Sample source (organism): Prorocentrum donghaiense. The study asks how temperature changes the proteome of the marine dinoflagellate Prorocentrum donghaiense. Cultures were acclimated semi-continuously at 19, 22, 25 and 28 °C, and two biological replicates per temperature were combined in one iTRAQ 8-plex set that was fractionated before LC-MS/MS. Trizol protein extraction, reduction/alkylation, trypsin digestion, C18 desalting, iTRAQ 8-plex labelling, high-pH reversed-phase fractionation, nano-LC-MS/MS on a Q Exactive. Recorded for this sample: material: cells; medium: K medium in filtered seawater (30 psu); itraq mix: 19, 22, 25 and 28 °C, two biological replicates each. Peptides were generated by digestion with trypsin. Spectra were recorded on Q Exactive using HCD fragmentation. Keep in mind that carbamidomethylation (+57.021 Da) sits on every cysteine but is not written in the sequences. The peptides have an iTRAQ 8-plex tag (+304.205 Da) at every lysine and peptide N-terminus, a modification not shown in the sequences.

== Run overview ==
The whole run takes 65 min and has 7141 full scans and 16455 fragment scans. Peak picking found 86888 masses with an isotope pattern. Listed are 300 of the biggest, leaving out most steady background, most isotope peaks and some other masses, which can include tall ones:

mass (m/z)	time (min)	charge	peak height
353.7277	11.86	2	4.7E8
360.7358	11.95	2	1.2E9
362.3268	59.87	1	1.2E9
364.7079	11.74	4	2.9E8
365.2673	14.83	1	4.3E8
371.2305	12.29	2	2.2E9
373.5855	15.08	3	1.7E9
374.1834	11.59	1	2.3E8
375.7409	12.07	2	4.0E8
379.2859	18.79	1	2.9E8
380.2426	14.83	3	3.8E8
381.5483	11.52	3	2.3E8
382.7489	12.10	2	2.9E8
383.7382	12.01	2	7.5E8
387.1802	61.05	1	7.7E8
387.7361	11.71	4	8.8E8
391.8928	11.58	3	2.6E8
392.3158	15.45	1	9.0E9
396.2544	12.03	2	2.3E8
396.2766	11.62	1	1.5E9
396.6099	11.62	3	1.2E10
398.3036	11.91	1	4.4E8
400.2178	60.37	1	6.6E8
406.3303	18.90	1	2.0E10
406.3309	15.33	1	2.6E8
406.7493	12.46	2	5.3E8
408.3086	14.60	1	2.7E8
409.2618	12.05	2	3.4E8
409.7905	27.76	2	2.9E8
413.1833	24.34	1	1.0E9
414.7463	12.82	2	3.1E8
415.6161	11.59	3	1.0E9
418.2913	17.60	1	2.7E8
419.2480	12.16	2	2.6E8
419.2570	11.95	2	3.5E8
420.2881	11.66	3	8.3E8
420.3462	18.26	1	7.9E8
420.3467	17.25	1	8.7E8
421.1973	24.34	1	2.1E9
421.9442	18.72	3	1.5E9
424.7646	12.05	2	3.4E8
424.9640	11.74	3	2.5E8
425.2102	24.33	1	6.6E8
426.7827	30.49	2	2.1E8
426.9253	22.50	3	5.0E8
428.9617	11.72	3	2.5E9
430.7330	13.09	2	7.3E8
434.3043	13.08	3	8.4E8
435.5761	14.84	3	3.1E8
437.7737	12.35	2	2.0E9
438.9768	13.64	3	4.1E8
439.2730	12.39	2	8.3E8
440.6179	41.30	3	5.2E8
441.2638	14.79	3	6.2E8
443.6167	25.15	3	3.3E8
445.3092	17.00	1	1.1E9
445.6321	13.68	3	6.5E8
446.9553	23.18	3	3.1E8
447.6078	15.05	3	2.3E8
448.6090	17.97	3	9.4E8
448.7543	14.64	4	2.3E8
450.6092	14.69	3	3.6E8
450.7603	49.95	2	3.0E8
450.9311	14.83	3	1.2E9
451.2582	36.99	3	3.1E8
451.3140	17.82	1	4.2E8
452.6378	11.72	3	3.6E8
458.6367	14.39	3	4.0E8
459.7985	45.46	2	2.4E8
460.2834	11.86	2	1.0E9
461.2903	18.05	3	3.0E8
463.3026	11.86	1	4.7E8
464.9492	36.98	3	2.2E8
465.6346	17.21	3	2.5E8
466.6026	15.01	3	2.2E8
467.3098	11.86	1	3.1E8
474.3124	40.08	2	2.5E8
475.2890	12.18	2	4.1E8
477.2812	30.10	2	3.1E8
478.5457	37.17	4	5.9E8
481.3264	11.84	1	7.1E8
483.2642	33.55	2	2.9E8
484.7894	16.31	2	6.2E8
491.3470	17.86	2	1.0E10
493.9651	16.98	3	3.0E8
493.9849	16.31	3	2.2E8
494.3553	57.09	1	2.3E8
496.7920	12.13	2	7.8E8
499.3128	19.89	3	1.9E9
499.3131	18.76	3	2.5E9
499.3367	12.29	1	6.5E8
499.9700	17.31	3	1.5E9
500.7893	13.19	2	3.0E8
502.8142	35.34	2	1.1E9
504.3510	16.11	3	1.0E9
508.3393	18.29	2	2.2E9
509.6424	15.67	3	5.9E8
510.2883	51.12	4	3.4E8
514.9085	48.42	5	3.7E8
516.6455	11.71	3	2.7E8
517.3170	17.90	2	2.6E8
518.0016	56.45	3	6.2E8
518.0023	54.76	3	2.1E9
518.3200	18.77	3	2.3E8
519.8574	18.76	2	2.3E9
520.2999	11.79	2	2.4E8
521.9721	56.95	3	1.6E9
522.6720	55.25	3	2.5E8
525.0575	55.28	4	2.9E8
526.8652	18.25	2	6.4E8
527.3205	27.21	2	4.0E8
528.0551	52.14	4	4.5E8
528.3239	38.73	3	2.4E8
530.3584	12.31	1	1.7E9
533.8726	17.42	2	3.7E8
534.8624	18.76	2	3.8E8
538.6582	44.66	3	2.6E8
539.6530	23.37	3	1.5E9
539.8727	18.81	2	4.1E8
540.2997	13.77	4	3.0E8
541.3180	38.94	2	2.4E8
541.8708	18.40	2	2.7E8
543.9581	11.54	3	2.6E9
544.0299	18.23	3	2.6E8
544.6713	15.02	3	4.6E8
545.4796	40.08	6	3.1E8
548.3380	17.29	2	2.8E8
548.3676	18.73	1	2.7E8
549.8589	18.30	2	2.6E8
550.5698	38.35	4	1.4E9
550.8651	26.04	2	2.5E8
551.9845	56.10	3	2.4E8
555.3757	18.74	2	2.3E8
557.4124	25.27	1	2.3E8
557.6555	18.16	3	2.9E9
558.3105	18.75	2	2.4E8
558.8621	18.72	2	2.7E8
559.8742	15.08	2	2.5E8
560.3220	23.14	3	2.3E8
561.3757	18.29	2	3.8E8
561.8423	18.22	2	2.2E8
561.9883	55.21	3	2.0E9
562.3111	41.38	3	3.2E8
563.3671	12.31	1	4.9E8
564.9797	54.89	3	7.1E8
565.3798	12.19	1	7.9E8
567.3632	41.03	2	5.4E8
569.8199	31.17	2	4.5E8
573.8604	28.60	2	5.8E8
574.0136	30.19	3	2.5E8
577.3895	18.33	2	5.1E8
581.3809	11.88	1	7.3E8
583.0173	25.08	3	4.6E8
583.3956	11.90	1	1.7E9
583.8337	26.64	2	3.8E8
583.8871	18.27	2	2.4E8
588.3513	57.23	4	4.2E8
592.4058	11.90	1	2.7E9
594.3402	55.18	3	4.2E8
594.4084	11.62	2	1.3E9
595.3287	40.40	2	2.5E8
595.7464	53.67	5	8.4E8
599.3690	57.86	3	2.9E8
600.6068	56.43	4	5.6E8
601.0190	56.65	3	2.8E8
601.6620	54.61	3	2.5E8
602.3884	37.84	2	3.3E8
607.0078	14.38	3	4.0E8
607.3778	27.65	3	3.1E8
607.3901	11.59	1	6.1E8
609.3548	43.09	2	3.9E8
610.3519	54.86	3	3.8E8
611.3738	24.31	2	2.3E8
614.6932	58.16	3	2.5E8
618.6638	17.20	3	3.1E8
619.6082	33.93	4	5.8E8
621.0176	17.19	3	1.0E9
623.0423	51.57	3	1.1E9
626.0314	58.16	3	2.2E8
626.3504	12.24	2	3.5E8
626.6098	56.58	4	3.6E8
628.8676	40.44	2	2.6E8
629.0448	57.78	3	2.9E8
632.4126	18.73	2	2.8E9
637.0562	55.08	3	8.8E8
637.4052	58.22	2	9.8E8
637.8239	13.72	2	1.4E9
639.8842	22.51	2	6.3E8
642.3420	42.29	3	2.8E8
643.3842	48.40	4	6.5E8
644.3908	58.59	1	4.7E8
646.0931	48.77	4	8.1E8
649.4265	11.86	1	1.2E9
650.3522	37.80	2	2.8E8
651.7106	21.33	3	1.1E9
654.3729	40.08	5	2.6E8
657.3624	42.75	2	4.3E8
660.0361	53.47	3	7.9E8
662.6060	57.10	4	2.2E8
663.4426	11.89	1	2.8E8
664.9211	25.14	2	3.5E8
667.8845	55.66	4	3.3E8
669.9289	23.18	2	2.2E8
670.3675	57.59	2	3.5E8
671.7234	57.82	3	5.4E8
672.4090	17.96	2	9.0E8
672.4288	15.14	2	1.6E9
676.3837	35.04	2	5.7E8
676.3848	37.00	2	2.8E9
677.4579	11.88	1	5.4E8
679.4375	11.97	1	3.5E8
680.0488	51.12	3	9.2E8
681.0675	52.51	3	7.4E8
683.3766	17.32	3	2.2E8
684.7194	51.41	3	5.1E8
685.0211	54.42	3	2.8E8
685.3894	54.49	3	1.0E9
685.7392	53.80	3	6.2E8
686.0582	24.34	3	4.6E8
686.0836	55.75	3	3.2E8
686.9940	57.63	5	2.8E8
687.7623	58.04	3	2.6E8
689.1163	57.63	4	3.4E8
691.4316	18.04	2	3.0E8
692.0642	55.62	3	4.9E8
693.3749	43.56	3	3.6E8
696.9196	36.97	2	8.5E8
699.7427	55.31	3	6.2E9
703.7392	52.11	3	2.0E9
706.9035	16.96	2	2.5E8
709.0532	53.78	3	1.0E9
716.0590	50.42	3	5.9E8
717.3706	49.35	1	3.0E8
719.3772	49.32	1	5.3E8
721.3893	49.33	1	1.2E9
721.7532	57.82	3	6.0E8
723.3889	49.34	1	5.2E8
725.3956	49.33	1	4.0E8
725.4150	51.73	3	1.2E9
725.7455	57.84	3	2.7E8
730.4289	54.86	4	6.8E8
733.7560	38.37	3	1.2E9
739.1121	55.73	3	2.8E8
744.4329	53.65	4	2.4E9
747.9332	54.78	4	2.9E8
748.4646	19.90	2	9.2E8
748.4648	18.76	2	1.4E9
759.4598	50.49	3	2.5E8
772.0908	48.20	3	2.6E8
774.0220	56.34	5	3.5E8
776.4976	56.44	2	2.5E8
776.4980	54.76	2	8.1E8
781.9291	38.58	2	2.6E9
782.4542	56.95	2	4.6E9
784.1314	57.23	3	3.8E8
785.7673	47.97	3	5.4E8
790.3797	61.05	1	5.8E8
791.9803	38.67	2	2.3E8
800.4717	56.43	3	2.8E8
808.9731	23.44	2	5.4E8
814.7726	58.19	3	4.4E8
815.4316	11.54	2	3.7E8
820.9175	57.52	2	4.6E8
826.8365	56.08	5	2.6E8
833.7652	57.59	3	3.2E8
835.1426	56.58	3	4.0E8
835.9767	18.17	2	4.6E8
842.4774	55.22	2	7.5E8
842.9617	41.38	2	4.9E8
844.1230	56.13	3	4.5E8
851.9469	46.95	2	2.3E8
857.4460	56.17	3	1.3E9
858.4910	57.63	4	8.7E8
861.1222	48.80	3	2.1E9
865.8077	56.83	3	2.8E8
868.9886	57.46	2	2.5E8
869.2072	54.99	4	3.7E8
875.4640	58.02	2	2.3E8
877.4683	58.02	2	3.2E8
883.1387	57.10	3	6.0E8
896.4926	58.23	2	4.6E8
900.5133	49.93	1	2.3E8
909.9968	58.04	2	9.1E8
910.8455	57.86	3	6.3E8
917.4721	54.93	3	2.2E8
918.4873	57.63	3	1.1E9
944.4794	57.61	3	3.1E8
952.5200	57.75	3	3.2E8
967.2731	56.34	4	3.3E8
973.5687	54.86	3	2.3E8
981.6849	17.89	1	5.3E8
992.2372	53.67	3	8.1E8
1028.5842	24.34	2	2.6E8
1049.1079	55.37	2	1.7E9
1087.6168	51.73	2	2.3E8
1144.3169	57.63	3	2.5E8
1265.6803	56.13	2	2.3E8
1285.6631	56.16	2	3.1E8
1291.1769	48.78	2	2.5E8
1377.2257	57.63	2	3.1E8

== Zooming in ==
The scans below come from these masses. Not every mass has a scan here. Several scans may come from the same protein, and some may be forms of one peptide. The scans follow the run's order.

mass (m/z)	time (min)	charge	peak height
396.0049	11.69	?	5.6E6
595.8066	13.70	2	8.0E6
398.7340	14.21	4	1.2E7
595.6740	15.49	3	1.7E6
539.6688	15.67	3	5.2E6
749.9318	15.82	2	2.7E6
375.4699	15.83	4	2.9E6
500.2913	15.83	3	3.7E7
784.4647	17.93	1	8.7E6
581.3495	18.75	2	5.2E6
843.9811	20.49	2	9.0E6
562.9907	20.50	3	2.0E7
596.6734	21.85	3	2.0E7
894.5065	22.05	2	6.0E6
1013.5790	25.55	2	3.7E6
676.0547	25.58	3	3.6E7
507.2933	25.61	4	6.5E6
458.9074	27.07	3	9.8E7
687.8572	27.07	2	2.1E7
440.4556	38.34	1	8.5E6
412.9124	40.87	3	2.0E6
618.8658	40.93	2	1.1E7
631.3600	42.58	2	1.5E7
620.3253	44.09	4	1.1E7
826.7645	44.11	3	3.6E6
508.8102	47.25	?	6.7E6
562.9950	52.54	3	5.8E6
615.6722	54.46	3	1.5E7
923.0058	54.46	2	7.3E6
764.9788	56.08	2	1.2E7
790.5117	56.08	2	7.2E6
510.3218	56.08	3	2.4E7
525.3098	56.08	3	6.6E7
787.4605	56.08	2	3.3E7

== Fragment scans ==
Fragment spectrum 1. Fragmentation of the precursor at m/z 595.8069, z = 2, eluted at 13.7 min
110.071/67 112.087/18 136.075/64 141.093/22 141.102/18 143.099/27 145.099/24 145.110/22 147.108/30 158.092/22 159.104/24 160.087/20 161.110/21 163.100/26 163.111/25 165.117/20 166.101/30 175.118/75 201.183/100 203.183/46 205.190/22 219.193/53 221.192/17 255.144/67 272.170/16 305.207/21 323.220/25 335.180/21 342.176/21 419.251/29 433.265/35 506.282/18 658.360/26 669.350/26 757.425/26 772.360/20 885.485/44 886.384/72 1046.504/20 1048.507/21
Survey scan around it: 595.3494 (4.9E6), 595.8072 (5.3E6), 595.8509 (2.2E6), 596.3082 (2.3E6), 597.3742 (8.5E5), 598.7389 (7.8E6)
Best match: NSYYSPR (98%)
Source protein: UDP-glucose:glycoprotein glucosyltransferase (PCOR1329_LOCUS4790, A0ABN9PT28, Prorocentrum cordatum)
Fragment assignments: [(112.087, "imm R-NH3"), (136.075, "imm Y"), (158.092, "y1-NH3"), (175.118, "y1"), (255.144, "y2-NH3"), (272.170, "y2"), (342.176, "y3-NH3"), (419.251, "b1"), (506.282, "b2"), (669.350, "b3"), (772.360, "y6")]

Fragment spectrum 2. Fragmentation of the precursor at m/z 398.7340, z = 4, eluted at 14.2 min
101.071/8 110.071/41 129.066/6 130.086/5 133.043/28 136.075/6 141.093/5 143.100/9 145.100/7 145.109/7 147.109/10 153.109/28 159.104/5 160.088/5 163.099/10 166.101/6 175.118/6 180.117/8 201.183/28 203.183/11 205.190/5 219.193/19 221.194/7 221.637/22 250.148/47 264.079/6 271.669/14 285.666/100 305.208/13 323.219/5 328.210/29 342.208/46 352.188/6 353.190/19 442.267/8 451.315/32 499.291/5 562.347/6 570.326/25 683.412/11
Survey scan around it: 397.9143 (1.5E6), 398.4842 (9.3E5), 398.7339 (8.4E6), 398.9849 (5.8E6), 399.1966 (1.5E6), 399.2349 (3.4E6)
Best match: HGALLCGQK (70%)
Source protein: Oxidoreductase FAD/NAD(P)-binding domain-containing protein (PCOR1329_LOCUS26958, A0ABN9S6D0, Prorocentrum cordatum), if the peptide is right
Fragment assignments: [(101.071, "imm Q"), (110.071, "imm H"), (129.066, "internal-GA"), (133.043, "imm C(cam)"), (221.637, "b1++"), (250.148, "b2++"), (285.666, "b3++"), (305.208, "whole tag"), (342.208, "b4++"), (442.267, "b1"), (451.315, "y1"), (499.291, "b2"), (562.347, "y2-NH3"), (570.326, "b3"), (683.412, "b4")]

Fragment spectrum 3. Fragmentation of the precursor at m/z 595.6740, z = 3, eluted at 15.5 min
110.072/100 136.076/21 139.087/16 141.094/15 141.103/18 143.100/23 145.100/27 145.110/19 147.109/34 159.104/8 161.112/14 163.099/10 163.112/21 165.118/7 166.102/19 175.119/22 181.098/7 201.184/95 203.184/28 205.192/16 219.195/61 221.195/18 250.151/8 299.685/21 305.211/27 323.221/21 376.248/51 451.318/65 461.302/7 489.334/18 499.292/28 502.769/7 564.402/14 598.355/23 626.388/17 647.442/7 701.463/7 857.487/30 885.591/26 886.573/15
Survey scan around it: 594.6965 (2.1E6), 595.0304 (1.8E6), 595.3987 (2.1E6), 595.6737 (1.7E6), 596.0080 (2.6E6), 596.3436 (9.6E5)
Best match: none found

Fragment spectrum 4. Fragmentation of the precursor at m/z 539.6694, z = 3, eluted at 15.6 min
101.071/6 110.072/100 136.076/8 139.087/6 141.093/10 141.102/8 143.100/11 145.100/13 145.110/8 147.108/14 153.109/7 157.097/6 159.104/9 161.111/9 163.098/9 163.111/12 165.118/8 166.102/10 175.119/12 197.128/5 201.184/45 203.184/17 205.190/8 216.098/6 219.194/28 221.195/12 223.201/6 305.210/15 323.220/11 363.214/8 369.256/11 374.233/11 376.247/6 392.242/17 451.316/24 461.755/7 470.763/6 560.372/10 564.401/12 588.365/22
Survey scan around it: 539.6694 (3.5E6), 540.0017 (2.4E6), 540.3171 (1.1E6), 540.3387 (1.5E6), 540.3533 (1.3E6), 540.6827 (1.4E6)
Best match: SPVHSQILK (99%)
Source protein: Major facilitator superfamily (MFS) profile domain-containing protein (PCOR1329_LOCUS6816, A0ABN9PX34, Prorocentrum cordatum)
Fragment assignments: [(101.071, "imm Q"), (110.072, "imm H"), (305.210, "whole tag"), (363.214, "b4++"), (392.242, "b1"), (451.316, "y1"), (461.755, "b6-H2O++"), (470.763, "b6++"), (560.372, "a3"), (564.401, "y2"), (588.365, "b3")]

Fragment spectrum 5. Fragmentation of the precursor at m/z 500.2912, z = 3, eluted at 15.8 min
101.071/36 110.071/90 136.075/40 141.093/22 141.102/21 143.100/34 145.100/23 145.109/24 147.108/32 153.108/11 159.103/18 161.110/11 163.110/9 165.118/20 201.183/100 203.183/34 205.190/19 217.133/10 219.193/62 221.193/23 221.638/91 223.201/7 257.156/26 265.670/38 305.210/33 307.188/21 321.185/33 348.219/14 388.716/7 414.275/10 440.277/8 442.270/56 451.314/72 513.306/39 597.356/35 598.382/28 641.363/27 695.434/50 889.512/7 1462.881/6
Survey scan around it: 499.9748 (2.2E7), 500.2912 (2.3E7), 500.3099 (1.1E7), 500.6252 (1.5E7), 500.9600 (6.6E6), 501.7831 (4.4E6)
Best match: HAQYPFK (95%)
Source protein: Protein transport protein sec31 (PCOR1329_LOCUS12134, A0ABN9QI38, Prorocentrum cordatum)
Fragment assignments: [(101.071, "imm Q"), (110.071, "imm H"), (136.075, "imm Y"), (221.638, "b1++"), (257.156, "b2++"), (305.210, "whole tag"), (321.185, "b3++"), (348.219, "y3++"), (414.275, "a1"), (442.270, "b1"), (451.314, "y1"), (513.306, "b2"), (598.382, "y2"), (641.363, "b3"), (695.434, "y3")]

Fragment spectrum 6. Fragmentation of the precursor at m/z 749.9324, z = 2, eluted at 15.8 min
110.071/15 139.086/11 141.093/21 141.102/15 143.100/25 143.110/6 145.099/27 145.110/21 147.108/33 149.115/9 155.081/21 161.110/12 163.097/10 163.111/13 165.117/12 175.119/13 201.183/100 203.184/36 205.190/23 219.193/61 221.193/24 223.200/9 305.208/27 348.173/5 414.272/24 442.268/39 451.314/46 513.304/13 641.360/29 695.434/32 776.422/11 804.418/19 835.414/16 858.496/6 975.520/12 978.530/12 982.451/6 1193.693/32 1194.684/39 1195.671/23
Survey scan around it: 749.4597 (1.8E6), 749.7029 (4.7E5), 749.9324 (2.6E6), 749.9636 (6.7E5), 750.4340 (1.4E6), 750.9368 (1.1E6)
Same neutral mass as scan 5, at another charge and at about the same time. The peaks in common include scan 5's b1, b2, b3, y1 and y3.
Best match: HAQYPFK (95%)
Source protein: Protein transport protein sec31 (PCOR1329_LOCUS12134, A0ABN9QI38, Prorocentrum cordatum)
Fragment assignments: [(110.071, "imm H"), (305.208, "whole tag"), (414.272, "a1"), (442.268, "b1"), (451.314, "y1"), (513.304, "b2"), (641.360, "b3"), (695.434, "y3"), (804.418, "b4"), (858.496, "y4")]

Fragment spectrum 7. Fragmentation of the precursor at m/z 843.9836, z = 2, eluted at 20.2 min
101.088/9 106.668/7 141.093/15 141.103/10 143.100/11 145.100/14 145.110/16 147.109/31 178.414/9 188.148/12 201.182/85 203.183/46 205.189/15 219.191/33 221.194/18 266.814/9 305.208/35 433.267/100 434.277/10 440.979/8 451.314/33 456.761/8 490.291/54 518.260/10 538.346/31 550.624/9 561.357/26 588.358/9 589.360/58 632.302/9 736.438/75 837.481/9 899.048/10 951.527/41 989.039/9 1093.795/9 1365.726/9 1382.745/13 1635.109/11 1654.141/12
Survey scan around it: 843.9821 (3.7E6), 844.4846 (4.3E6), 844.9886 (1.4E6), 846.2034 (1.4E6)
Best match: QGVFTNPTSK (99%)
Source protein: fructose-bisphosphatase (PCOR1329_LOCUS69650, A0ABN9WTR9, Prorocentrum cordatum)
Fragment assignments: [(433.267, "b1"), (451.314, "y1"), (490.291, "b2"), (538.346, "y2"), (561.357, "a3"), (589.360, "b3"), (736.438, "b4"), (837.481, "b5"), (951.527, "b6")]

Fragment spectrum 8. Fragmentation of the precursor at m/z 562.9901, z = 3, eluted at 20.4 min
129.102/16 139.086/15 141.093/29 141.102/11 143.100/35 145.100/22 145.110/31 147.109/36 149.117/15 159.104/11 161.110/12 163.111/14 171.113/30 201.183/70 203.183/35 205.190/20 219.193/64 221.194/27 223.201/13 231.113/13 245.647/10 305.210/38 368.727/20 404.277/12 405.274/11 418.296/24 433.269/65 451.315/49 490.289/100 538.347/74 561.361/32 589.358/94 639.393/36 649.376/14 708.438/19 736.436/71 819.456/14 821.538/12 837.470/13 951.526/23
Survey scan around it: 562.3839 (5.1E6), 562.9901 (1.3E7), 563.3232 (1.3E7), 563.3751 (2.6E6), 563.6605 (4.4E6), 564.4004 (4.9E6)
The same neutral mass as scan 7, in a different charge state and at about the same time. The peaks in common include scan 7's b1, b2, b3, b5, y1 and y2.
Best match: QGVFTNPTSK (99%)
Source protein: fructose-bisphosphatase (PCOR1329_LOCUS69650, A0ABN9WTR9, Prorocentrum cordatum)
Fragment assignments: [(305.210, "whole tag"), (368.727, "y4++"), (405.274, "a1"), (433.269, "b1"), (451.315, "y1"), (490.289, "b2"), (538.347, "y2"), (561.361, "a3"), (589.358, "b3"), (639.393, "y3"), (819.456, "b5-H2O"), (837.470, "b5")]

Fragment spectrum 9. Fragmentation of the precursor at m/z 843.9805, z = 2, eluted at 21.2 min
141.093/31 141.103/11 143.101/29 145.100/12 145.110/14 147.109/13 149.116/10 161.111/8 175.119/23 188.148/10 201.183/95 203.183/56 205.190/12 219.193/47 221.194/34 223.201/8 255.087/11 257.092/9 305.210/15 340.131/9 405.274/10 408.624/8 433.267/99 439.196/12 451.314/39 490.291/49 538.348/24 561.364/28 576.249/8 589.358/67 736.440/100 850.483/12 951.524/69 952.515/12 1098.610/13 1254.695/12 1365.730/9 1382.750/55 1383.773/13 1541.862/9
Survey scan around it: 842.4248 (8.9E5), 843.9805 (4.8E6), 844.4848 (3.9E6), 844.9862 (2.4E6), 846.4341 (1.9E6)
The same neutral mass as scan 8, at another charge. Recurring here: scan 8's b1, b2, b3, y1 and y2.
Best match: QGVFTNPTSK (99%)
Source protein: fructose-bisphosphatase (PCOR1329_LOCUS69650, A0ABN9WTR9, Prorocentrum cordatum)
Fragment assignments: [(305.210, "whole tag"), (405.274, "a1"), (433.267, "b1"), (451.314, "y1"), (490.291, "b2"), (538.348, "y2"), (561.364, "a3"), (589.358, "b3"), (736.440, "b4"), (850.483, "y5"), (951.524, "b6"), (1098.610, "y7"), (1254.695, "y9")]

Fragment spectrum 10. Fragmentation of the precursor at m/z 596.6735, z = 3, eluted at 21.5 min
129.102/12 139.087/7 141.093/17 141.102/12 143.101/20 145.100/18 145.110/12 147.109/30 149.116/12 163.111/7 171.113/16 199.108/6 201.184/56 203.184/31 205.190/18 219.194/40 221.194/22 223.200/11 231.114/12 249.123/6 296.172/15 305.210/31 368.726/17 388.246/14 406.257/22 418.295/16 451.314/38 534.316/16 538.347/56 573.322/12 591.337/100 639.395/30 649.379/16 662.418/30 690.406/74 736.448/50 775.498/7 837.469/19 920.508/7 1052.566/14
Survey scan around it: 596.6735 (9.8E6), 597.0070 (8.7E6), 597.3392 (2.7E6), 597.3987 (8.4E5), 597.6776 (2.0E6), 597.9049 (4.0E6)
Relative to scan 7, this peptide measures about 101.05 Da heavier. Recurring here: that scan's y1 and y2. Moved by the same mass: scan 7's b1 to 534.316 (b2 here), b2 to 591.337 (b3 here), b3 to 690.406 (b4 here), b4 to 837.469 (b5 here), b6 to 1052.566 (b7 here).
Best match: TQGVFTNPTSK (99%)
Source protein: fructose-bisphosphatase (PCOR1329_LOCUS69650, A0ABN9WTR9, Prorocentrum cordatum)
Fragment assignments: [(171.113, "internal-PT-CO"), (199.108, "internal-PT"), (231.114, "internal-FT-H2O"), (249.123, "internal-FT"), (305.210, "whole tag"), (368.726, "y4++"), (406.257, "b1"), (451.314, "y1"), (534.316, "b2"), (538.347, "y2"), (573.322, "b3-H2O"), (591.337, "b3"), (639.395, "y3"), (690.406, "b4"), (736.448, "y4"), (837.469, "b5"), (920.508, "b6-H2O"), (1052.566, "b7")]

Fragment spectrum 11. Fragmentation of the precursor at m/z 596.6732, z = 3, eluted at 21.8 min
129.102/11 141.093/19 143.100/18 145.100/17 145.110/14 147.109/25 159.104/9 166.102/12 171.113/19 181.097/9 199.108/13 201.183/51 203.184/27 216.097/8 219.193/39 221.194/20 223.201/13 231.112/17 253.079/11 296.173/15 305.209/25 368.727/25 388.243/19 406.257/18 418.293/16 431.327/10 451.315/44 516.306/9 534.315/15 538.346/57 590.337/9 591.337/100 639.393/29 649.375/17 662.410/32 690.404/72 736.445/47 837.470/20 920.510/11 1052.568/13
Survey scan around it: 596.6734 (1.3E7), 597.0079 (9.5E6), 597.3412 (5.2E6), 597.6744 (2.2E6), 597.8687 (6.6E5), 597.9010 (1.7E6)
The same precursor as scan 10 and at about the same time. The peaks in common include scan 10's b4, b5, b7, y1, y2, y3, y4 and y4++.
Best match: TQGVFTNPTSK (99%)
Source protein: fructose-bisphosphatase (PCOR1329_LOCUS69650, A0ABN9WTR9, Prorocentrum cordatum)
Fragment assignments: [(171.113, "internal-PT-CO"), (181.097, "internal-PT-H2O"), (199.108, "internal-PT"), (216.097, "internal-TN"), (305.209, "whole tag"), (368.727, "y4++"), (406.257, "b1"), (451.315, "y1"), (516.306, "b2-H2O"), (534.315, "b2"), (538.346, "y2"), (590.337, "y8-H2O++"), (591.337, "b3"), (639.393, "y3"), (662.410, "a4"), (690.404, "b4"), (736.445, "y4"), (837.470, "b5"), (920.510, "b6-H2O"), (1052.568, "b7")]

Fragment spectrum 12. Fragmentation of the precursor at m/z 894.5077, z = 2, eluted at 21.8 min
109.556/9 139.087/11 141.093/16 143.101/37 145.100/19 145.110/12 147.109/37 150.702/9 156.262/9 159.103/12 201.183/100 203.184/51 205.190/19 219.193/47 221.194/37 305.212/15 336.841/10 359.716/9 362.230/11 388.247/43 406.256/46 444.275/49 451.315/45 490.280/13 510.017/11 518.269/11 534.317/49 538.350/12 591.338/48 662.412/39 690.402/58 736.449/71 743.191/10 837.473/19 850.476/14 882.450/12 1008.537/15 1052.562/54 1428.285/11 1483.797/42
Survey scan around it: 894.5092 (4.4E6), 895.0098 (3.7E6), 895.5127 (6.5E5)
Same neutral mass as scan 10, in a different charge state and at about the same time. The peaks in common include that scan's b2, b3, b4, b5, b7, y1, y2 and y4.
Best match: TQGVFTNPTSK (99%)
Source protein: fructose-bisphosphatase (PCOR1329_LOCUS69650, A0ABN9WTR9, Prorocentrum cordatum)
Fragment assignments: [(305.212, "whole tag"), (406.256, "b1"), (451.315, "y1"), (534.317, "b2"), (538.350, "y2"), (591.338, "b3"), (662.412, "a4"), (690.402, "b4"), (736.449, "y4"), (837.473, "b5"), (1052.562, "b7")]

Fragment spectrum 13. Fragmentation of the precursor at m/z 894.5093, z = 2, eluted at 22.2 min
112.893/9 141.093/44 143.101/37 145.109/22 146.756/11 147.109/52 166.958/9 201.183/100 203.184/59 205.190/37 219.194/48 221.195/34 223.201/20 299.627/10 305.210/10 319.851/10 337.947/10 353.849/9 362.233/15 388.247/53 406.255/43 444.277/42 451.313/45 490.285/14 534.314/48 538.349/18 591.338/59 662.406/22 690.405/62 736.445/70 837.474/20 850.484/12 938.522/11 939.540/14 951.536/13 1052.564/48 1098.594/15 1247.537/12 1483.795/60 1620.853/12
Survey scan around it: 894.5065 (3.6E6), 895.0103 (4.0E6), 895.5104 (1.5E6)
The same precursor as scan 12 and at about the same time. Recurring here: that scan's b2, b3, b4, b5, b7, y1, y2 and y4.
Best match: TQGVFTNPTSK (99%)
Source protein: fructose-bisphosphatase (PCOR1329_LOCUS69650, A0ABN9WTR9, Prorocentrum cordatum)
Fragment assignments: [(305.210, "whole tag"), (406.255, "b1"), (451.313, "y1"), (534.314, "b2"), (538.349, "y2"), (591.338, "b3"), (662.406, "a4"), (690.405, "b4"), (736.445, "y4"), (837.474, "b5"), (850.484, "y5"), (938.522, "b6"), (951.536, "y6"), (1052.564, "b7"), (1098.594, "y7")]

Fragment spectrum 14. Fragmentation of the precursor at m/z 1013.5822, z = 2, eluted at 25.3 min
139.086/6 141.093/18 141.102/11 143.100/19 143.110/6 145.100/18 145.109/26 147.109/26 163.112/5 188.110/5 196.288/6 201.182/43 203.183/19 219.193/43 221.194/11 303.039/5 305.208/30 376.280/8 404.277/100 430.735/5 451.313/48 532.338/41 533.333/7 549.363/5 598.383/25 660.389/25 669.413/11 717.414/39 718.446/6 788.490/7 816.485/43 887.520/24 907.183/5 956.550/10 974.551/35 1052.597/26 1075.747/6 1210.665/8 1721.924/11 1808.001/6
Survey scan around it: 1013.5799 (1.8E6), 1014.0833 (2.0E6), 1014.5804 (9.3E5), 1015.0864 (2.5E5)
Best match: VQQGVASPTNAAFK (99%)
Source protein: Uncharacterized protein (PCOR1329_LOCUS54119, A0ABN9V5L0, Prorocentrum cordatum)
Fragment assignments: [(305.208, "whole tag"), (376.280, "a1"), (404.277, "b1"), (451.313, "y1"), (532.338, "b2"), (598.383, "y2"), (660.389, "b3"), (669.413, "y3"), (717.414, "b4"), (788.490, "a5"), (816.485, "b5"), (887.520, "b6"), (956.550, "b7-H2O"), (974.551, "b7"), (1052.597, "y7"), (1210.665, "y9")]

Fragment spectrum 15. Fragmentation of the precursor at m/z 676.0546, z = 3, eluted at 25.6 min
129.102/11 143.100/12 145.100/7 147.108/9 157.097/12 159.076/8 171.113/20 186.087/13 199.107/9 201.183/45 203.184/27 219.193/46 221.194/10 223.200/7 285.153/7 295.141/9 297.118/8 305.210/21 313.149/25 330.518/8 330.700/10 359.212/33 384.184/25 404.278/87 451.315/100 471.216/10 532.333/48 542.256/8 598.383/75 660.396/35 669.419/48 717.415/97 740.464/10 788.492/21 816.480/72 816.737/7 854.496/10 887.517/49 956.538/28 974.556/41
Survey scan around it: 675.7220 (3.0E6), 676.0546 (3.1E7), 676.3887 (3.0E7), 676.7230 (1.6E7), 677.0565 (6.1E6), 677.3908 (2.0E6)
The same neutral mass as scan 14, in a different charge state and at about the same time. The peaks in common include scan 14's b3, b4, b5, b6, b7, y1, y2 and y3.
Best match: VQQGVASPTNAAFK (99%)
Source protein: Uncharacterized protein (PCOR1329_LOCUS54119, A0ABN9V5L0, Prorocentrum cordatum)
Fragment assignments: [(129.102, "internal-GV-CO"), (157.097, "internal-GV"), (159.076, "internal-AS"), (171.113, "internal-VA"), (186.087, "internal-QG"), (199.107, "internal-PT"), (285.153, "internal-QGV"), (295.141, "internal-PTN-H2O"), (305.210, "whole tag"), (313.149, "internal-PTN"), (384.184, "internal-PTNA"), (404.278, "b1"), (451.315, "y1"), (532.333, "b2"), (598.383, "y2"), (660.396, "b3"), (669.419, "y3"), (717.415, "b4"), (740.464, "y4"), (788.492, "a5"), (816.480, "b5"), (854.496, "y5"), (887.517, "b6"), (956.538, "b7-H2O"), (974.556, "b7")]

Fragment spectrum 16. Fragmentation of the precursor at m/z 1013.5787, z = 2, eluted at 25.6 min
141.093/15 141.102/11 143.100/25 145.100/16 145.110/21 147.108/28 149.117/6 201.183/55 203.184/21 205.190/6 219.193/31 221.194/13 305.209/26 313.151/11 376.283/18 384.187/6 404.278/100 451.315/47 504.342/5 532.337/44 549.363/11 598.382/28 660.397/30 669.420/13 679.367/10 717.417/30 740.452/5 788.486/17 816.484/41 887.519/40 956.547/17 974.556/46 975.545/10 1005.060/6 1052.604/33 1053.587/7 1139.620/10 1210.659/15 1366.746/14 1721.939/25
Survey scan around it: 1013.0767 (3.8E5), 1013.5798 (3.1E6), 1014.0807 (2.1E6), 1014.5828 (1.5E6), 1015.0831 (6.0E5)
The same neutral mass as scan 15, at another charge and at about the same time. The peaks in common include scan 15's b4, b5, b6, b7, y1, y2, y3 and y4.
Best match: VQQGVASPTNAAFK (99%)
Source protein: Uncharacterized protein (PCOR1329_LOCUS54119, A0ABN9V5L0, Prorocentrum cordatum)
Fragment assignments: [(305.209, "whole tag"), (313.151, "internal-PTN"), (376.283, "a1"), (384.187, "internal-PTNA"), (404.278, "b1"), (451.315, "y1"), (504.342, "a2"), (532.337, "b2"), (598.382, "y2"), (660.397, "b3"), (669.420, "y3"), (717.417, "b4"), (740.452, "y4"), (788.486, "a5"), (816.484, "b5"), (887.519, "b6"), (956.547, "b7-H2O"), (974.556, "b7"), (1005.060, "precursor-NH3++"), (1052.604, "y7"), (1053.587, "b8-H2O"), (1139.620, "y8"), (1210.659, "y9"), (1366.746, "y11")]

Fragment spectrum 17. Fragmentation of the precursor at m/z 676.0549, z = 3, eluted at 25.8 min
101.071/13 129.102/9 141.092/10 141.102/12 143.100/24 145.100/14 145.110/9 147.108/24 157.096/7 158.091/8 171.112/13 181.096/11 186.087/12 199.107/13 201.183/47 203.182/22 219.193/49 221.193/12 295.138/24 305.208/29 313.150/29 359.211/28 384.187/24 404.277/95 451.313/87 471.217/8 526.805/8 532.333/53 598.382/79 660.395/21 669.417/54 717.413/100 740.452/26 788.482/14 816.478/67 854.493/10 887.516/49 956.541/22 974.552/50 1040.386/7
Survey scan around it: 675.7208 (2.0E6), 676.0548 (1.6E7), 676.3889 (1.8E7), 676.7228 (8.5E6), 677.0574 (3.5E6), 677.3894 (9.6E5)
The same neutral mass as scan 16, at another charge and at about the same time. Shared peaks include that scan's b4, b5, b6, b7, y1, y2, y3 and y4.
Best match: VQQGVASPTNAAFK (99%)
Source protein: Uncharacterized protein (PCOR1329_LOCUS54119, A0ABN9V5L0, Prorocentrum cordatum)
Fragment assignments: [(101.071, "imm Q"), (129.102, "internal-GV-CO"), (157.096, "internal-GV"), (158.091, "internal-QG-CO"), (171.112, "internal-VA"), (181.096, "internal-PT-H2O"), (186.087, "internal-QG"), (199.107, "internal-PT"), (295.138, "internal-PTN-H2O"), (305.208, "whole tag"), (313.150, "internal-PTN"), (384.187, "internal-PTNA"), (404.277, "b1"), (451.313, "y1"), (526.805, "y7++"), (532.333, "b2"), (598.382, "y2"), (660.395, "b3"), (669.417, "y3"), (717.413, "b4"), (740.452, "y4"), (788.482, "a5"), (816.478, "b5"), (854.493, "y5"), (887.516, "b6"), (956.541, "b7-H2O"), (974.552, "b7")]

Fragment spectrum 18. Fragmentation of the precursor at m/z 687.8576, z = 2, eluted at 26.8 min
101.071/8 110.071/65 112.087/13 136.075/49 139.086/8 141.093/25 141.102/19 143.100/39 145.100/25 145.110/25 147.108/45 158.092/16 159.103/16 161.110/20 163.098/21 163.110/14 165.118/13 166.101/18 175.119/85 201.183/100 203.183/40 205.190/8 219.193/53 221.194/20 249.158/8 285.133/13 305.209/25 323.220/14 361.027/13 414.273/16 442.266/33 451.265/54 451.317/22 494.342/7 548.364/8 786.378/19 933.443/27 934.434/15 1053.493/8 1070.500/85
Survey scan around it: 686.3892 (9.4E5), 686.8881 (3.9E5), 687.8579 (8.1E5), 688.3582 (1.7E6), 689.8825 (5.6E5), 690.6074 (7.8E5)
Best match: HFYGDYLR (55%)
Source protein: O-methyltransferase domain-containing protein (PCOR1329_LOCUS13542, A0ABN9QRK6, Prorocentrum cordatum), if the peptide is right
Fragment assignments: [(110.071, "imm H"), (112.087, "imm R-NH3"), (136.075, "imm Y"), (158.092, "y1-NH3"), (175.119, "y1"), (414.273, "a1"), (442.266, "b1"), (451.265, "y3"), (786.378, "y6"), (933.443, "y7")]

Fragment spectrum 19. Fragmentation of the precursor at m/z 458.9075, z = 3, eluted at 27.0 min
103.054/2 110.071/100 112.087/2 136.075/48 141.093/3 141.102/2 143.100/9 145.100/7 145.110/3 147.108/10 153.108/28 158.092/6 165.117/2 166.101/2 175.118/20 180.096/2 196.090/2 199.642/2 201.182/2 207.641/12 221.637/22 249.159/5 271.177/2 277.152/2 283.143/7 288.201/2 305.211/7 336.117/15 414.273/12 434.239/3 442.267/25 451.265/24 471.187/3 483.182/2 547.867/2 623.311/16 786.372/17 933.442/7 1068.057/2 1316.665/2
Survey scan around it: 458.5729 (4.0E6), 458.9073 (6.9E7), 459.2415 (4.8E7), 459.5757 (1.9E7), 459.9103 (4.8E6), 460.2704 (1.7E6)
Best match: HFYGDYLR (90%)
Source protein: O-methyltransferase domain-containing protein (PCOR1329_LOCUS13542, A0ABN9QRK6, Prorocentrum cordatum)
Fragment assignments: [(110.071, "imm H"), (112.087, "imm R-NH3"), (136.075, "imm Y"), (158.092, "y1-NH3"), (175.118, "y1"), (221.637, "b1++"), (249.159, "internal-YL-CO"), (271.177, "y2-NH3"), (277.152, "internal-YL"), (288.201, "y2"), (305.211, "whole tag"), (336.117, "internal-YGD"), (414.273, "a1"), (434.239, "y3-NH3"), (442.267, "b1"), (451.265, "y3"), (483.182, "internal-FYGD"), (623.311, "y5"), (786.372, "y6"), (933.442, "y7")]

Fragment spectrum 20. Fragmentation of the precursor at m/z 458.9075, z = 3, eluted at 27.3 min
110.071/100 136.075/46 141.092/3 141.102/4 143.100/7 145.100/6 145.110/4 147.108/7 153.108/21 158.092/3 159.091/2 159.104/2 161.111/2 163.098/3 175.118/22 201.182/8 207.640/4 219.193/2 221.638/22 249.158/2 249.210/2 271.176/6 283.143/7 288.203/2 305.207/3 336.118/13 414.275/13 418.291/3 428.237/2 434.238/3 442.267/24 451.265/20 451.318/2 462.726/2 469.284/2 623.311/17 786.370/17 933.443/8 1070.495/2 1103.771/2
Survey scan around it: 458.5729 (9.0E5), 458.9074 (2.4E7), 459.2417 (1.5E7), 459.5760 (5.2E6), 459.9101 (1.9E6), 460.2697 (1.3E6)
Same precursor as scan 19 and at about the same time. The peaks in common include that scan's b1, b1++, y1, y2, y3, y5, y6 and y7.
Best match: HFYGDYLR (90%)
Source protein: O-methyltransferase domain-containing protein (PCOR1329_LOCUS13542, A0ABN9QRK6, Prorocentrum cordatum)
Fragment assignments: [(110.071, "imm H"), (136.075, "imm Y"), (158.092, "y1-NH3"), (175.118, "y1"), (221.638, "b1++"), (271.176, "y2-NH3"), (288.203, "y2"), (336.118, "internal-YGD"), (414.275, "a1"), (434.238, "y3-NH3"), (442.267, "b1"), (451.265, "y3"), (462.726, "b5++"), (623.311, "y5"), (786.370, "y6"), (933.443, "y7")]

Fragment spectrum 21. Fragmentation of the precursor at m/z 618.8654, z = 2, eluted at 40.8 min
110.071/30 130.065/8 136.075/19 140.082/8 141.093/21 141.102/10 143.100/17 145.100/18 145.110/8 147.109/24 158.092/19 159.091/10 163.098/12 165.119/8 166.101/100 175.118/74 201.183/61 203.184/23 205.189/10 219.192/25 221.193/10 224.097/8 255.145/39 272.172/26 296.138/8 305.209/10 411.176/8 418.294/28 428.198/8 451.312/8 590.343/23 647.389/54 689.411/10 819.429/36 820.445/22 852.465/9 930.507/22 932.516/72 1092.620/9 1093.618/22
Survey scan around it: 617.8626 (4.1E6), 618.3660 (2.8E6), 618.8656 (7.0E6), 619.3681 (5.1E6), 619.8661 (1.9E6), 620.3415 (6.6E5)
Best match: IGDVYLPR (50%); else IGDVYIPR (50%)
Source protein: RRM domain-containing protein (PCOR1329_LOCUS28750, A0ABN9SGZ7, Prorocentrum cordatum)
Fragment assignments for the leading candidate: [(136.075, "imm Y"), (158.092, "y1-NH3"), (175.118, "y1"), (255.145, "y2-NH3"), (272.172, "y2"), (305.209, "whole tag"), (418.294, "b1"), (590.343, "b3"), (647.389, "y5"), (689.411, "b4"), (819.429, "y7"), (852.465, "b5")]

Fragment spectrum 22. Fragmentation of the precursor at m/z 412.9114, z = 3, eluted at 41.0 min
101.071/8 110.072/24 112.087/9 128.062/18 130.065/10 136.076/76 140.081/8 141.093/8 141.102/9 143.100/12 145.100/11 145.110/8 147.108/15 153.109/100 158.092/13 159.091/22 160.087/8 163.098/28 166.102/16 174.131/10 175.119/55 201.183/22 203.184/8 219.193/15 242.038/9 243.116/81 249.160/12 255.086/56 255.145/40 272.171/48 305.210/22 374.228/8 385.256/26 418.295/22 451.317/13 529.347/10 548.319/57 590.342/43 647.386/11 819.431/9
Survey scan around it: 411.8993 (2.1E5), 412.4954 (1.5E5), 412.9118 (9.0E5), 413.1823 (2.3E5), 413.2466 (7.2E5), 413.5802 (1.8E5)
Best match: IGDVYLPR (50%); else IGDVYIPR (50%)
Source protein: RRM domain-containing protein (PCOR1329_LOCUS28750, A0ABN9SGZ7, Prorocentrum cordatum)
Fragment assignments for the leading candidate: [(112.087, "imm R-NH3"), (136.076, "imm Y"), (158.092, "y1-NH3"), (175.119, "y1"), (255.145, "y2-NH3"), (272.171, "y2"), (305.210, "whole tag"), (385.256, "y3"), (418.295, "b1"), (548.319, "y4"), (590.342, "b3"), (647.386, "y5"), (819.431, "y7")]

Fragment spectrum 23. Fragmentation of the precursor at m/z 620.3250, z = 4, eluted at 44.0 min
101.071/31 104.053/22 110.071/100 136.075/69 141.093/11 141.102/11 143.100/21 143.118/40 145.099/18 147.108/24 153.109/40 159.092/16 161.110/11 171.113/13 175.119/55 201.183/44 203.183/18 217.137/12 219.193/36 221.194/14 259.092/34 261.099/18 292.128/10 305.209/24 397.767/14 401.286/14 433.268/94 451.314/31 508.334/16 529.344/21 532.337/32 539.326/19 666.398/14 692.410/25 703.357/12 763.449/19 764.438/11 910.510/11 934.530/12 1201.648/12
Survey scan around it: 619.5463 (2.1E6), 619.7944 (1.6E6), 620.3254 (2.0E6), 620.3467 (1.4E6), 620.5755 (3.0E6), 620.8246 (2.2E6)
Best match: QVLNDEHHQYFAYQILR (99%)
Source protein: Protein kinase domain-containing protein (PCOR1329_LOCUS75577, A0ABN9XCR8, Prorocentrum cordatum)
Fragment assignments: [(101.071, "imm Q"), (110.071, "imm H"), (136.075, "imm Y"), (175.119, "y1"), (292.128, "internal-QY"), (401.286, "y3"), (433.268, "b1"), (529.344, "y4"), (532.337, "b2"), (692.410, "y5"), (703.357, "b9++"), (763.449, "y6"), (910.510, "y7"), (1201.648, "y9")]

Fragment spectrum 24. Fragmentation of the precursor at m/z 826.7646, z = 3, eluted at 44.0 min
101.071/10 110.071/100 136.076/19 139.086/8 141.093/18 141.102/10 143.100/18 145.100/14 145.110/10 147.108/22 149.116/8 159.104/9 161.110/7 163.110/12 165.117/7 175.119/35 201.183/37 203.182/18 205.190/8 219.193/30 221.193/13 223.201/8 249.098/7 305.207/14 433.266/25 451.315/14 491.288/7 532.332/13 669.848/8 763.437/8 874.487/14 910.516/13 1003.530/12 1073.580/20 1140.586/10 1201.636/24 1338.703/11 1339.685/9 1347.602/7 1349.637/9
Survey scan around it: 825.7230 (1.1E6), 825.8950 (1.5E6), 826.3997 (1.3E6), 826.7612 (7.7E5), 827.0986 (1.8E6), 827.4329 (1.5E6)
Same neutral mass as scan 23, at another charge and at about the same time. Shared peaks include that scan's b1, b2, y1, y6, y7 and y9.
Best match: QVLNDEHHQYFAYQILR (99%)
Source protein: Protein kinase domain-containing protein (PCOR1329_LOCUS75577, A0ABN9XCR8, Prorocentrum cordatum)
Fragment assignments: [(101.071, "imm Q"), (110.071, "imm H"), (136.076, "imm Y"), (175.119, "y1"), (433.266, "b1"), (532.332, "b2"), (669.848, "y10++"), (763.437, "y6"), (874.487, "b5"), (910.516, "y7"), (1003.530, "b6"), (1073.580, "y8"), (1140.586, "b7"), (1201.636, "y9"), (1338.703, "y10")]

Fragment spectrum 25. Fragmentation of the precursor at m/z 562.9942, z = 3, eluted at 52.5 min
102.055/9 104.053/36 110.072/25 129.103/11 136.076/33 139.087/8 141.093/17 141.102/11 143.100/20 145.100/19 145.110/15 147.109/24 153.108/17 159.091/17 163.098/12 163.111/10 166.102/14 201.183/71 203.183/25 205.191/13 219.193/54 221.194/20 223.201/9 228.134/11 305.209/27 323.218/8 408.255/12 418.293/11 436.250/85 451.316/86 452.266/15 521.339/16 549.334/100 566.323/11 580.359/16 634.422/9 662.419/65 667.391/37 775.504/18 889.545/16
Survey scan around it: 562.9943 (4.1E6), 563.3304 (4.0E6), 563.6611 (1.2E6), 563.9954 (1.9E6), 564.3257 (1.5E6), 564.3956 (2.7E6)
Best match: MLILNMSEK (99%)
Source protein: Uncharacterized protein (PCOR1329_LOCUS83077, A0ABN9Y711, Prorocentrum cordatum)
Fragment assignments: [(102.055, "imm E"), (104.053, "imm M"), (228.134, "internal-LN"), (305.209, "whole tag"), (408.255, "a1"), (436.250, "b1"), (451.316, "y1"), (521.339, "a2"), (549.334, "b2"), (580.359, "y2"), (634.422, "a3"), (662.419, "b3"), (667.391, "y3"), (775.504, "b4"), (889.545, "b5")]

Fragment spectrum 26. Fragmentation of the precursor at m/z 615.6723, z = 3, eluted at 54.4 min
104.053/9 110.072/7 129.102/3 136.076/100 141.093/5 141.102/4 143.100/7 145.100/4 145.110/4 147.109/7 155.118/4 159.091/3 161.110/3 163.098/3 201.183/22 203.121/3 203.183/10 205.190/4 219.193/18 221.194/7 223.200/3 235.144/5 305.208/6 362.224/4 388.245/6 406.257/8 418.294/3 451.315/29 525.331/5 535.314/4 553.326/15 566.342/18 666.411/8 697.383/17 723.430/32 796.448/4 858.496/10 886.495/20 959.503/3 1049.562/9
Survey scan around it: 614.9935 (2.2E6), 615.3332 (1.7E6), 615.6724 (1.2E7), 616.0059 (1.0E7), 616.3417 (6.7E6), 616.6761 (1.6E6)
Best match: TFIGYYVMDK (99%)
Source protein: RNA helicase (PCOR1329_LOCUS68754, A0ABN9WMF3, Prorocentrum cordatum)
Fragment assignments: [(104.053, "imm M"), (136.076, "imm Y"), (406.257, "b1"), (451.315, "y1"), (525.331, "a2"), (535.314, "b2-H2O"), (553.326, "b2"), (566.342, "y2"), (666.411, "b3"), (697.383, "y3"), (723.430, "b4"), (796.448, "y4"), (858.496, "a5"), (886.495, "b5"), (959.503, "y5"), (1049.562, "b6")]

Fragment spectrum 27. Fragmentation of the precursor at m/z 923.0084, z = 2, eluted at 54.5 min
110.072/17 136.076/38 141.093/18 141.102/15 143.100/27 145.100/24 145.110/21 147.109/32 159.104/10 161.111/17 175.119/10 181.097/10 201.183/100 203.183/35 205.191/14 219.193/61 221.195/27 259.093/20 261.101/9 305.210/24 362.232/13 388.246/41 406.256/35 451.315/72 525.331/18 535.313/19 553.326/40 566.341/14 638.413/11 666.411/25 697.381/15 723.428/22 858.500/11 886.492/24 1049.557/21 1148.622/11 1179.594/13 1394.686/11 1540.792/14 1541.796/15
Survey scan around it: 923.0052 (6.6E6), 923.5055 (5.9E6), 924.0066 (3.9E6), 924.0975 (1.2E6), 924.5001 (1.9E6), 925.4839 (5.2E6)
The same neutral mass as scan 26, at another charge and at about the same time. Recurring here: scan 26's b2, b3, b4, b5, b6, y1, y2 and y3.
Best match: TFIGYYVMDK (99%)
Source protein: RNA helicase (PCOR1329_LOCUS68754, A0ABN9WMF3, Prorocentrum cordatum)
Fragment assignments: [(136.076, "imm Y"), (305.210, "whole tag"), (406.256, "b1"), (451.315, "y1"), (525.331, "a2"), (535.313, "b2-H2O"), (553.326, "b2"), (566.341, "y2"), (638.413, "a3"), (666.411, "b3"), (697.381, "y3"), (723.428, "b4"), (858.500, "a5"), (886.492, "b5"), (1049.557, "b6"), (1148.622, "b7"), (1179.594, "y7"), (1394.686, "b9")]

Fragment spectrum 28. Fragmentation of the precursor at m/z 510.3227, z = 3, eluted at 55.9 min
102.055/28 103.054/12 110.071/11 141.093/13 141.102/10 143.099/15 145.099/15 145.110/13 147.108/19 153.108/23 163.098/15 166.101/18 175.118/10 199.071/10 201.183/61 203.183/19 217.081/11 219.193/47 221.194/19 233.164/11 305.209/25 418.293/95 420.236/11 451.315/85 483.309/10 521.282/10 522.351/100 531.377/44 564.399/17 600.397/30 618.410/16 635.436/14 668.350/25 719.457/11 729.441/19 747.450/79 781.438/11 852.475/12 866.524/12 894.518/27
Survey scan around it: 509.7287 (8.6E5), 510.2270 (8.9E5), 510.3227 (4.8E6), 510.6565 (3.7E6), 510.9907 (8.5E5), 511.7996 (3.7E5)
Best match: LISEFIAK (98%)
Source protein: RNA helicase (PCOR1329_LOCUS68754, A0ABN9WMF3, Prorocentrum cordatum)
Fragment assignments: [(102.055, "imm E"), (199.071, "internal-SE-H2O"), (217.081, "internal-SE"), (305.209, "whole tag"), (418.293, "b1"), (451.315, "y1"), (522.351, "y2"), (531.377, "b2"), (600.397, "b3-H2O"), (618.410, "b3"), (635.436, "y3"), (719.457, "a4"), (729.441, "b4-H2O"), (747.450, "b4"), (866.524, "a5"), (894.518, "b5")]

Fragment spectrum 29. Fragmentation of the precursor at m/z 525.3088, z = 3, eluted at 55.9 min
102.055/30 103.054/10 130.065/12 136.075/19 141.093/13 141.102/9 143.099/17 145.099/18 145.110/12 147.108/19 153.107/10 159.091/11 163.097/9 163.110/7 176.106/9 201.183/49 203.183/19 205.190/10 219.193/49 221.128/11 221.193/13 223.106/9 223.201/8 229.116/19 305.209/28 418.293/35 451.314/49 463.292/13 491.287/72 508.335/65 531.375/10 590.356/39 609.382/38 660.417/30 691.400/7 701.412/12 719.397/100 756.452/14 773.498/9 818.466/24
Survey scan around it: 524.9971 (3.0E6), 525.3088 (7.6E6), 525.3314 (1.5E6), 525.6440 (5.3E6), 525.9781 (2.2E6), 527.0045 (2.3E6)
Best match: WVEVFTGK (99%)
Source protein: RRM domain-containing protein (PCOR1329_LOCUS61983, A0ABN9VWW0, Prorocentrum cordatum)
Fragment assignments: [(102.055, "imm E"), (159.091, "imm W"), (229.116, "internal-VE"), (305.209, "whole tag"), (451.314, "y1"), (463.292, "a1"), (491.287, "b1"), (508.335, "y2"), (590.356, "b2"), (609.382, "y3"), (691.400, "a3"), (719.397, "b3"), (756.452, "y4"), (818.466, "b4")]

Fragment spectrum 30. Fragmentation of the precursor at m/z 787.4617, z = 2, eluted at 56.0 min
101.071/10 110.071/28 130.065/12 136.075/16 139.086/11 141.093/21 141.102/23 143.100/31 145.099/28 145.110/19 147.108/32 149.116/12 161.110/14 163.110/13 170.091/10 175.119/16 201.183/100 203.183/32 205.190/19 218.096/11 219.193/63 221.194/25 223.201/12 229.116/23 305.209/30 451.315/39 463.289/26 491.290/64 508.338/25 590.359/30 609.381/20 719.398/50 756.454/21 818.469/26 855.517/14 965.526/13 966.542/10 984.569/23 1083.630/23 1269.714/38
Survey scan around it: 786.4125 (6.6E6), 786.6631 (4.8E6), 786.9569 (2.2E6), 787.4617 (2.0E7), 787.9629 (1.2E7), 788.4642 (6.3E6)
Same neutral mass as scan 29, at another charge and at about the same time. Shared peaks include that scan's b1, b2, b3, b4, y1, y2, y3 and y4.
Best match: WVEVFTGK (99%)
Source protein: RRM domain-containing protein (PCOR1329_LOCUS61983, A0ABN9VWW0, Prorocentrum cordatum)
Fragment assignments: [(305.209, "whole tag"), (451.315, "y1"), (463.289, "a1"), (491.290, "b1"), (508.338, "y2"), (590.359, "b2"), (609.381, "y3"), (719.398, "b3"), (756.454, "y4"), (818.469, "b4"), (855.517, "y5"), (965.526, "b5"), (966.542, "y6-H2O"), (984.569, "y6"), (1083.630, "y7")]

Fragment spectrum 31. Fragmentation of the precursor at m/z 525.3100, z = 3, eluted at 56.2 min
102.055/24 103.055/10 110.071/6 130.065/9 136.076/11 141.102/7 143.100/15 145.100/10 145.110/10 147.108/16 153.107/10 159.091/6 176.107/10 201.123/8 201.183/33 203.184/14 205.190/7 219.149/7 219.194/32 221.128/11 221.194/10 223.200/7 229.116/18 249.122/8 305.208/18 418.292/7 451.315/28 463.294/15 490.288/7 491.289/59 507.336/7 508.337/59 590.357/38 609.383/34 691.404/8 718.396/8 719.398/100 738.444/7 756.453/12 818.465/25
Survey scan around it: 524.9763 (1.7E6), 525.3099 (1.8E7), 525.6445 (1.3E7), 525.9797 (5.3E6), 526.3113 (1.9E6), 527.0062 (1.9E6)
The same neutral mass as scan 30, at another charge and at about the same time. The peaks in common include scan 30's b1, b2, b3, b4, y1, y2, y3 and y4.
Best match: WVEVFTGK (99%)
Source protein: RRM domain-containing protein (PCOR1329_LOCUS61983, A0ABN9VWW0, Prorocentrum cordatum)
Fragment assignments: [(102.055, "imm E"), (159.091, "imm W"), (201.123, "internal-VE-CO"), (221.128, "internal-FT-CO"), (229.116, "internal-VE"), (249.122, "internal-FT"), (305.208, "whole tag"), (451.315, "y1"), (463.294, "a1"), (491.289, "b1"), (508.337, "y2"), (590.357, "b2"), (609.383, "y3"), (691.404, "a3"), (719.398, "b3"), (738.444, "y4-H2O"), (756.453, "y4"), (818.465, "b4")]

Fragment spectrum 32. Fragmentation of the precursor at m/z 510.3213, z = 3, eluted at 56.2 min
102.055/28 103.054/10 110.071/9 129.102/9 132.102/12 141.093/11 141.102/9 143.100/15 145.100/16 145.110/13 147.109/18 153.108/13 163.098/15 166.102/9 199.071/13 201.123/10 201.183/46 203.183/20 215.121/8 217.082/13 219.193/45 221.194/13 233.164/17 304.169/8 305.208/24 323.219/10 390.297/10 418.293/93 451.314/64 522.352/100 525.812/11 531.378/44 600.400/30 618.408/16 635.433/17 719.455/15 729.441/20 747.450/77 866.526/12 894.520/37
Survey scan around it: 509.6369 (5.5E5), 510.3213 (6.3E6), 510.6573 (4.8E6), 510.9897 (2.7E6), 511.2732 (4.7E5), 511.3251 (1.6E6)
Same precursor as scan 28 and at about the same time. Recurring here: scan 28's b1, b2, b3, b4, b5, y1, y2 and y3.
Best match: LISEFIAK (98%)
Source protein: RNA helicase (PCOR1329_LOCUS68754, A0ABN9WMF3, Prorocentrum cordatum)
Fragment assignments: [(102.055, "imm E"), (199.071, "internal-SE-H2O"), (201.123, "internal-IS"), (217.082, "internal-SE"), (305.208, "whole tag"), (390.297, "a1"), (418.293, "b1"), (451.314, "y1"), (522.352, "y2"), (531.378, "b2"), (600.400, "b3-H2O"), (618.408, "b3"), (635.433, "y3"), (719.455, "a4"), (729.441, "b4-H2O"), (747.450, "b4"), (866.526, "a5"), (894.520, "b5")]

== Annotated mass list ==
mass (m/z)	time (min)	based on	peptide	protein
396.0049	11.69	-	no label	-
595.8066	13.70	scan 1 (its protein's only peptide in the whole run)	NSYYSPR	UDP-glucose:glycoprotein glucosyltransferase (A0ABN9PT28) (rests on one peptide)
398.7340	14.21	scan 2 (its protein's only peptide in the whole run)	HGALLCGQK (uncertain)	Oxidoreductase FAD/NAD(P)-binding domain-containing protein (A0ABN9S6D0), if the peptide is right (rests on one peptide)
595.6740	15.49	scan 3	no label	-
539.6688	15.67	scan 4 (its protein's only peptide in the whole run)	SPVHSQILK	Major facilitator superfamily (MFS) profile domain-containing protein (A0ABN9PX34) (rests on one peptide)
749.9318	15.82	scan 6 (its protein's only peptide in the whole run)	HAQYPFK	Protein transport protein sec31 (A0ABN9QI38) (rests on one peptide)
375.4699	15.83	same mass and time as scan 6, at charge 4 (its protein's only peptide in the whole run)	HAQYPFK	Protein transport protein sec31 (A0ABN9QI38) (rests on one peptide)
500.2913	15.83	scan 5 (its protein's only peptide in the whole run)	HAQYPFK	Protein transport protein sec31 (A0ABN9QI38) (rests on one peptide)
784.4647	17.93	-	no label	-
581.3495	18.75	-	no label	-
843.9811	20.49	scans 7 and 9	QGVFTNPTSK	fructose-bisphosphatase (A0ABN9WTR9)
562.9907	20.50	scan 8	QGVFTNPTSK	fructose-bisphosphatase (A0ABN9WTR9)
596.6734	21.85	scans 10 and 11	TQGVFTNPTSK	fructose-bisphosphatase (A0ABN9WTR9)
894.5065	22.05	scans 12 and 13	TQGVFTNPTSK	fructose-bisphosphatase (A0ABN9WTR9)
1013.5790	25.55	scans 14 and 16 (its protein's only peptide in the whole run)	VQQGVASPTNAAFK	Uncharacterized protein (A0ABN9V5L0) (rests on one peptide)
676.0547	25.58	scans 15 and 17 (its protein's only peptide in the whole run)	VQQGVASPTNAAFK	Uncharacterized protein (A0ABN9V5L0) (rests on one peptide)
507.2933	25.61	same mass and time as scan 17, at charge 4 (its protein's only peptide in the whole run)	VQQGVASPTNAAFK	Uncharacterized protein (A0ABN9V5L0) (rests on one peptide)
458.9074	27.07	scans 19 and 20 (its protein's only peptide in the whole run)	HFYGDYLR	O-methyltransferase domain-containing protein (A0ABN9QRK6) (rests on one peptide)
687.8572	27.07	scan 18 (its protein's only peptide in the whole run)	HFYGDYLR (uncertain)	O-methyltransferase domain-containing protein (A0ABN9QRK6), if the peptide is right (rests on one peptide)
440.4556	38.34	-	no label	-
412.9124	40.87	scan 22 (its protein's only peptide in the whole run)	IGDVYLPR (I or L uncertain)	RRM domain-containing protein (A0ABN9SGZ7) (rests on one peptide)
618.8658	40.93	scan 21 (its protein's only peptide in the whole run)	IGDVYLPR (I or L uncertain)	RRM domain-containing protein (A0ABN9SGZ7) (rests on one peptide)
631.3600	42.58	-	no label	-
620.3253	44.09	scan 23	QVLNDEHHQYFAYQILR	Protein kinase domain-containing protein (A0ABN9XCR8)
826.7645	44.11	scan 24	QVLNDEHHQYFAYQILR	Protein kinase domain-containing protein (A0ABN9XCR8)
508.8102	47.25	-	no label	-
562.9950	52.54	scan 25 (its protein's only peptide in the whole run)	MLILNMSEK	Uncharacterized protein (A0ABN9Y711) (rests on one peptide)
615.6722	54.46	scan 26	TFIGYYVMDK	RNA helicase (A0ABN9WMF3)
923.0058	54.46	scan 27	TFIGYYVMDK	RNA helicase (A0ABN9WMF3)
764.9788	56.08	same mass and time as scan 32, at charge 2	LISEFIAK	RNA helicase (A0ABN9WMF3)
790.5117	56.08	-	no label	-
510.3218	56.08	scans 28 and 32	LISEFIAK	RNA helicase (A0ABN9WMF3)
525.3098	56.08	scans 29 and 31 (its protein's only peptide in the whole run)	WVEVFTGK	RRM domain-containing protein (A0ABN9VWW0) (rests on one peptide)
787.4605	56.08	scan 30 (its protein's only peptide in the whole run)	WVEVFTGK	RRM domain-containing protein (A0ABN9VWW0) (rests on one peptide)

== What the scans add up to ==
- Scans 7, 8, 9, 10, 11, 12 and 13: 2 peptides of fructose-bisphosphatase (PCOR1329_LOCUS69650, A0ABN9WTR9, Prorocentrum cordatum). These scans cover residues 495-505 of its 576 residues.
- Scans 26, 27, 28 and 32: 2 peptides of RNA helicase (PCOR1329_LOCUS68754, A0ABN9WMF3, Prorocentrum cordatum). These scans cover residues 209-218 and 1149-1156 of its 1206 residues.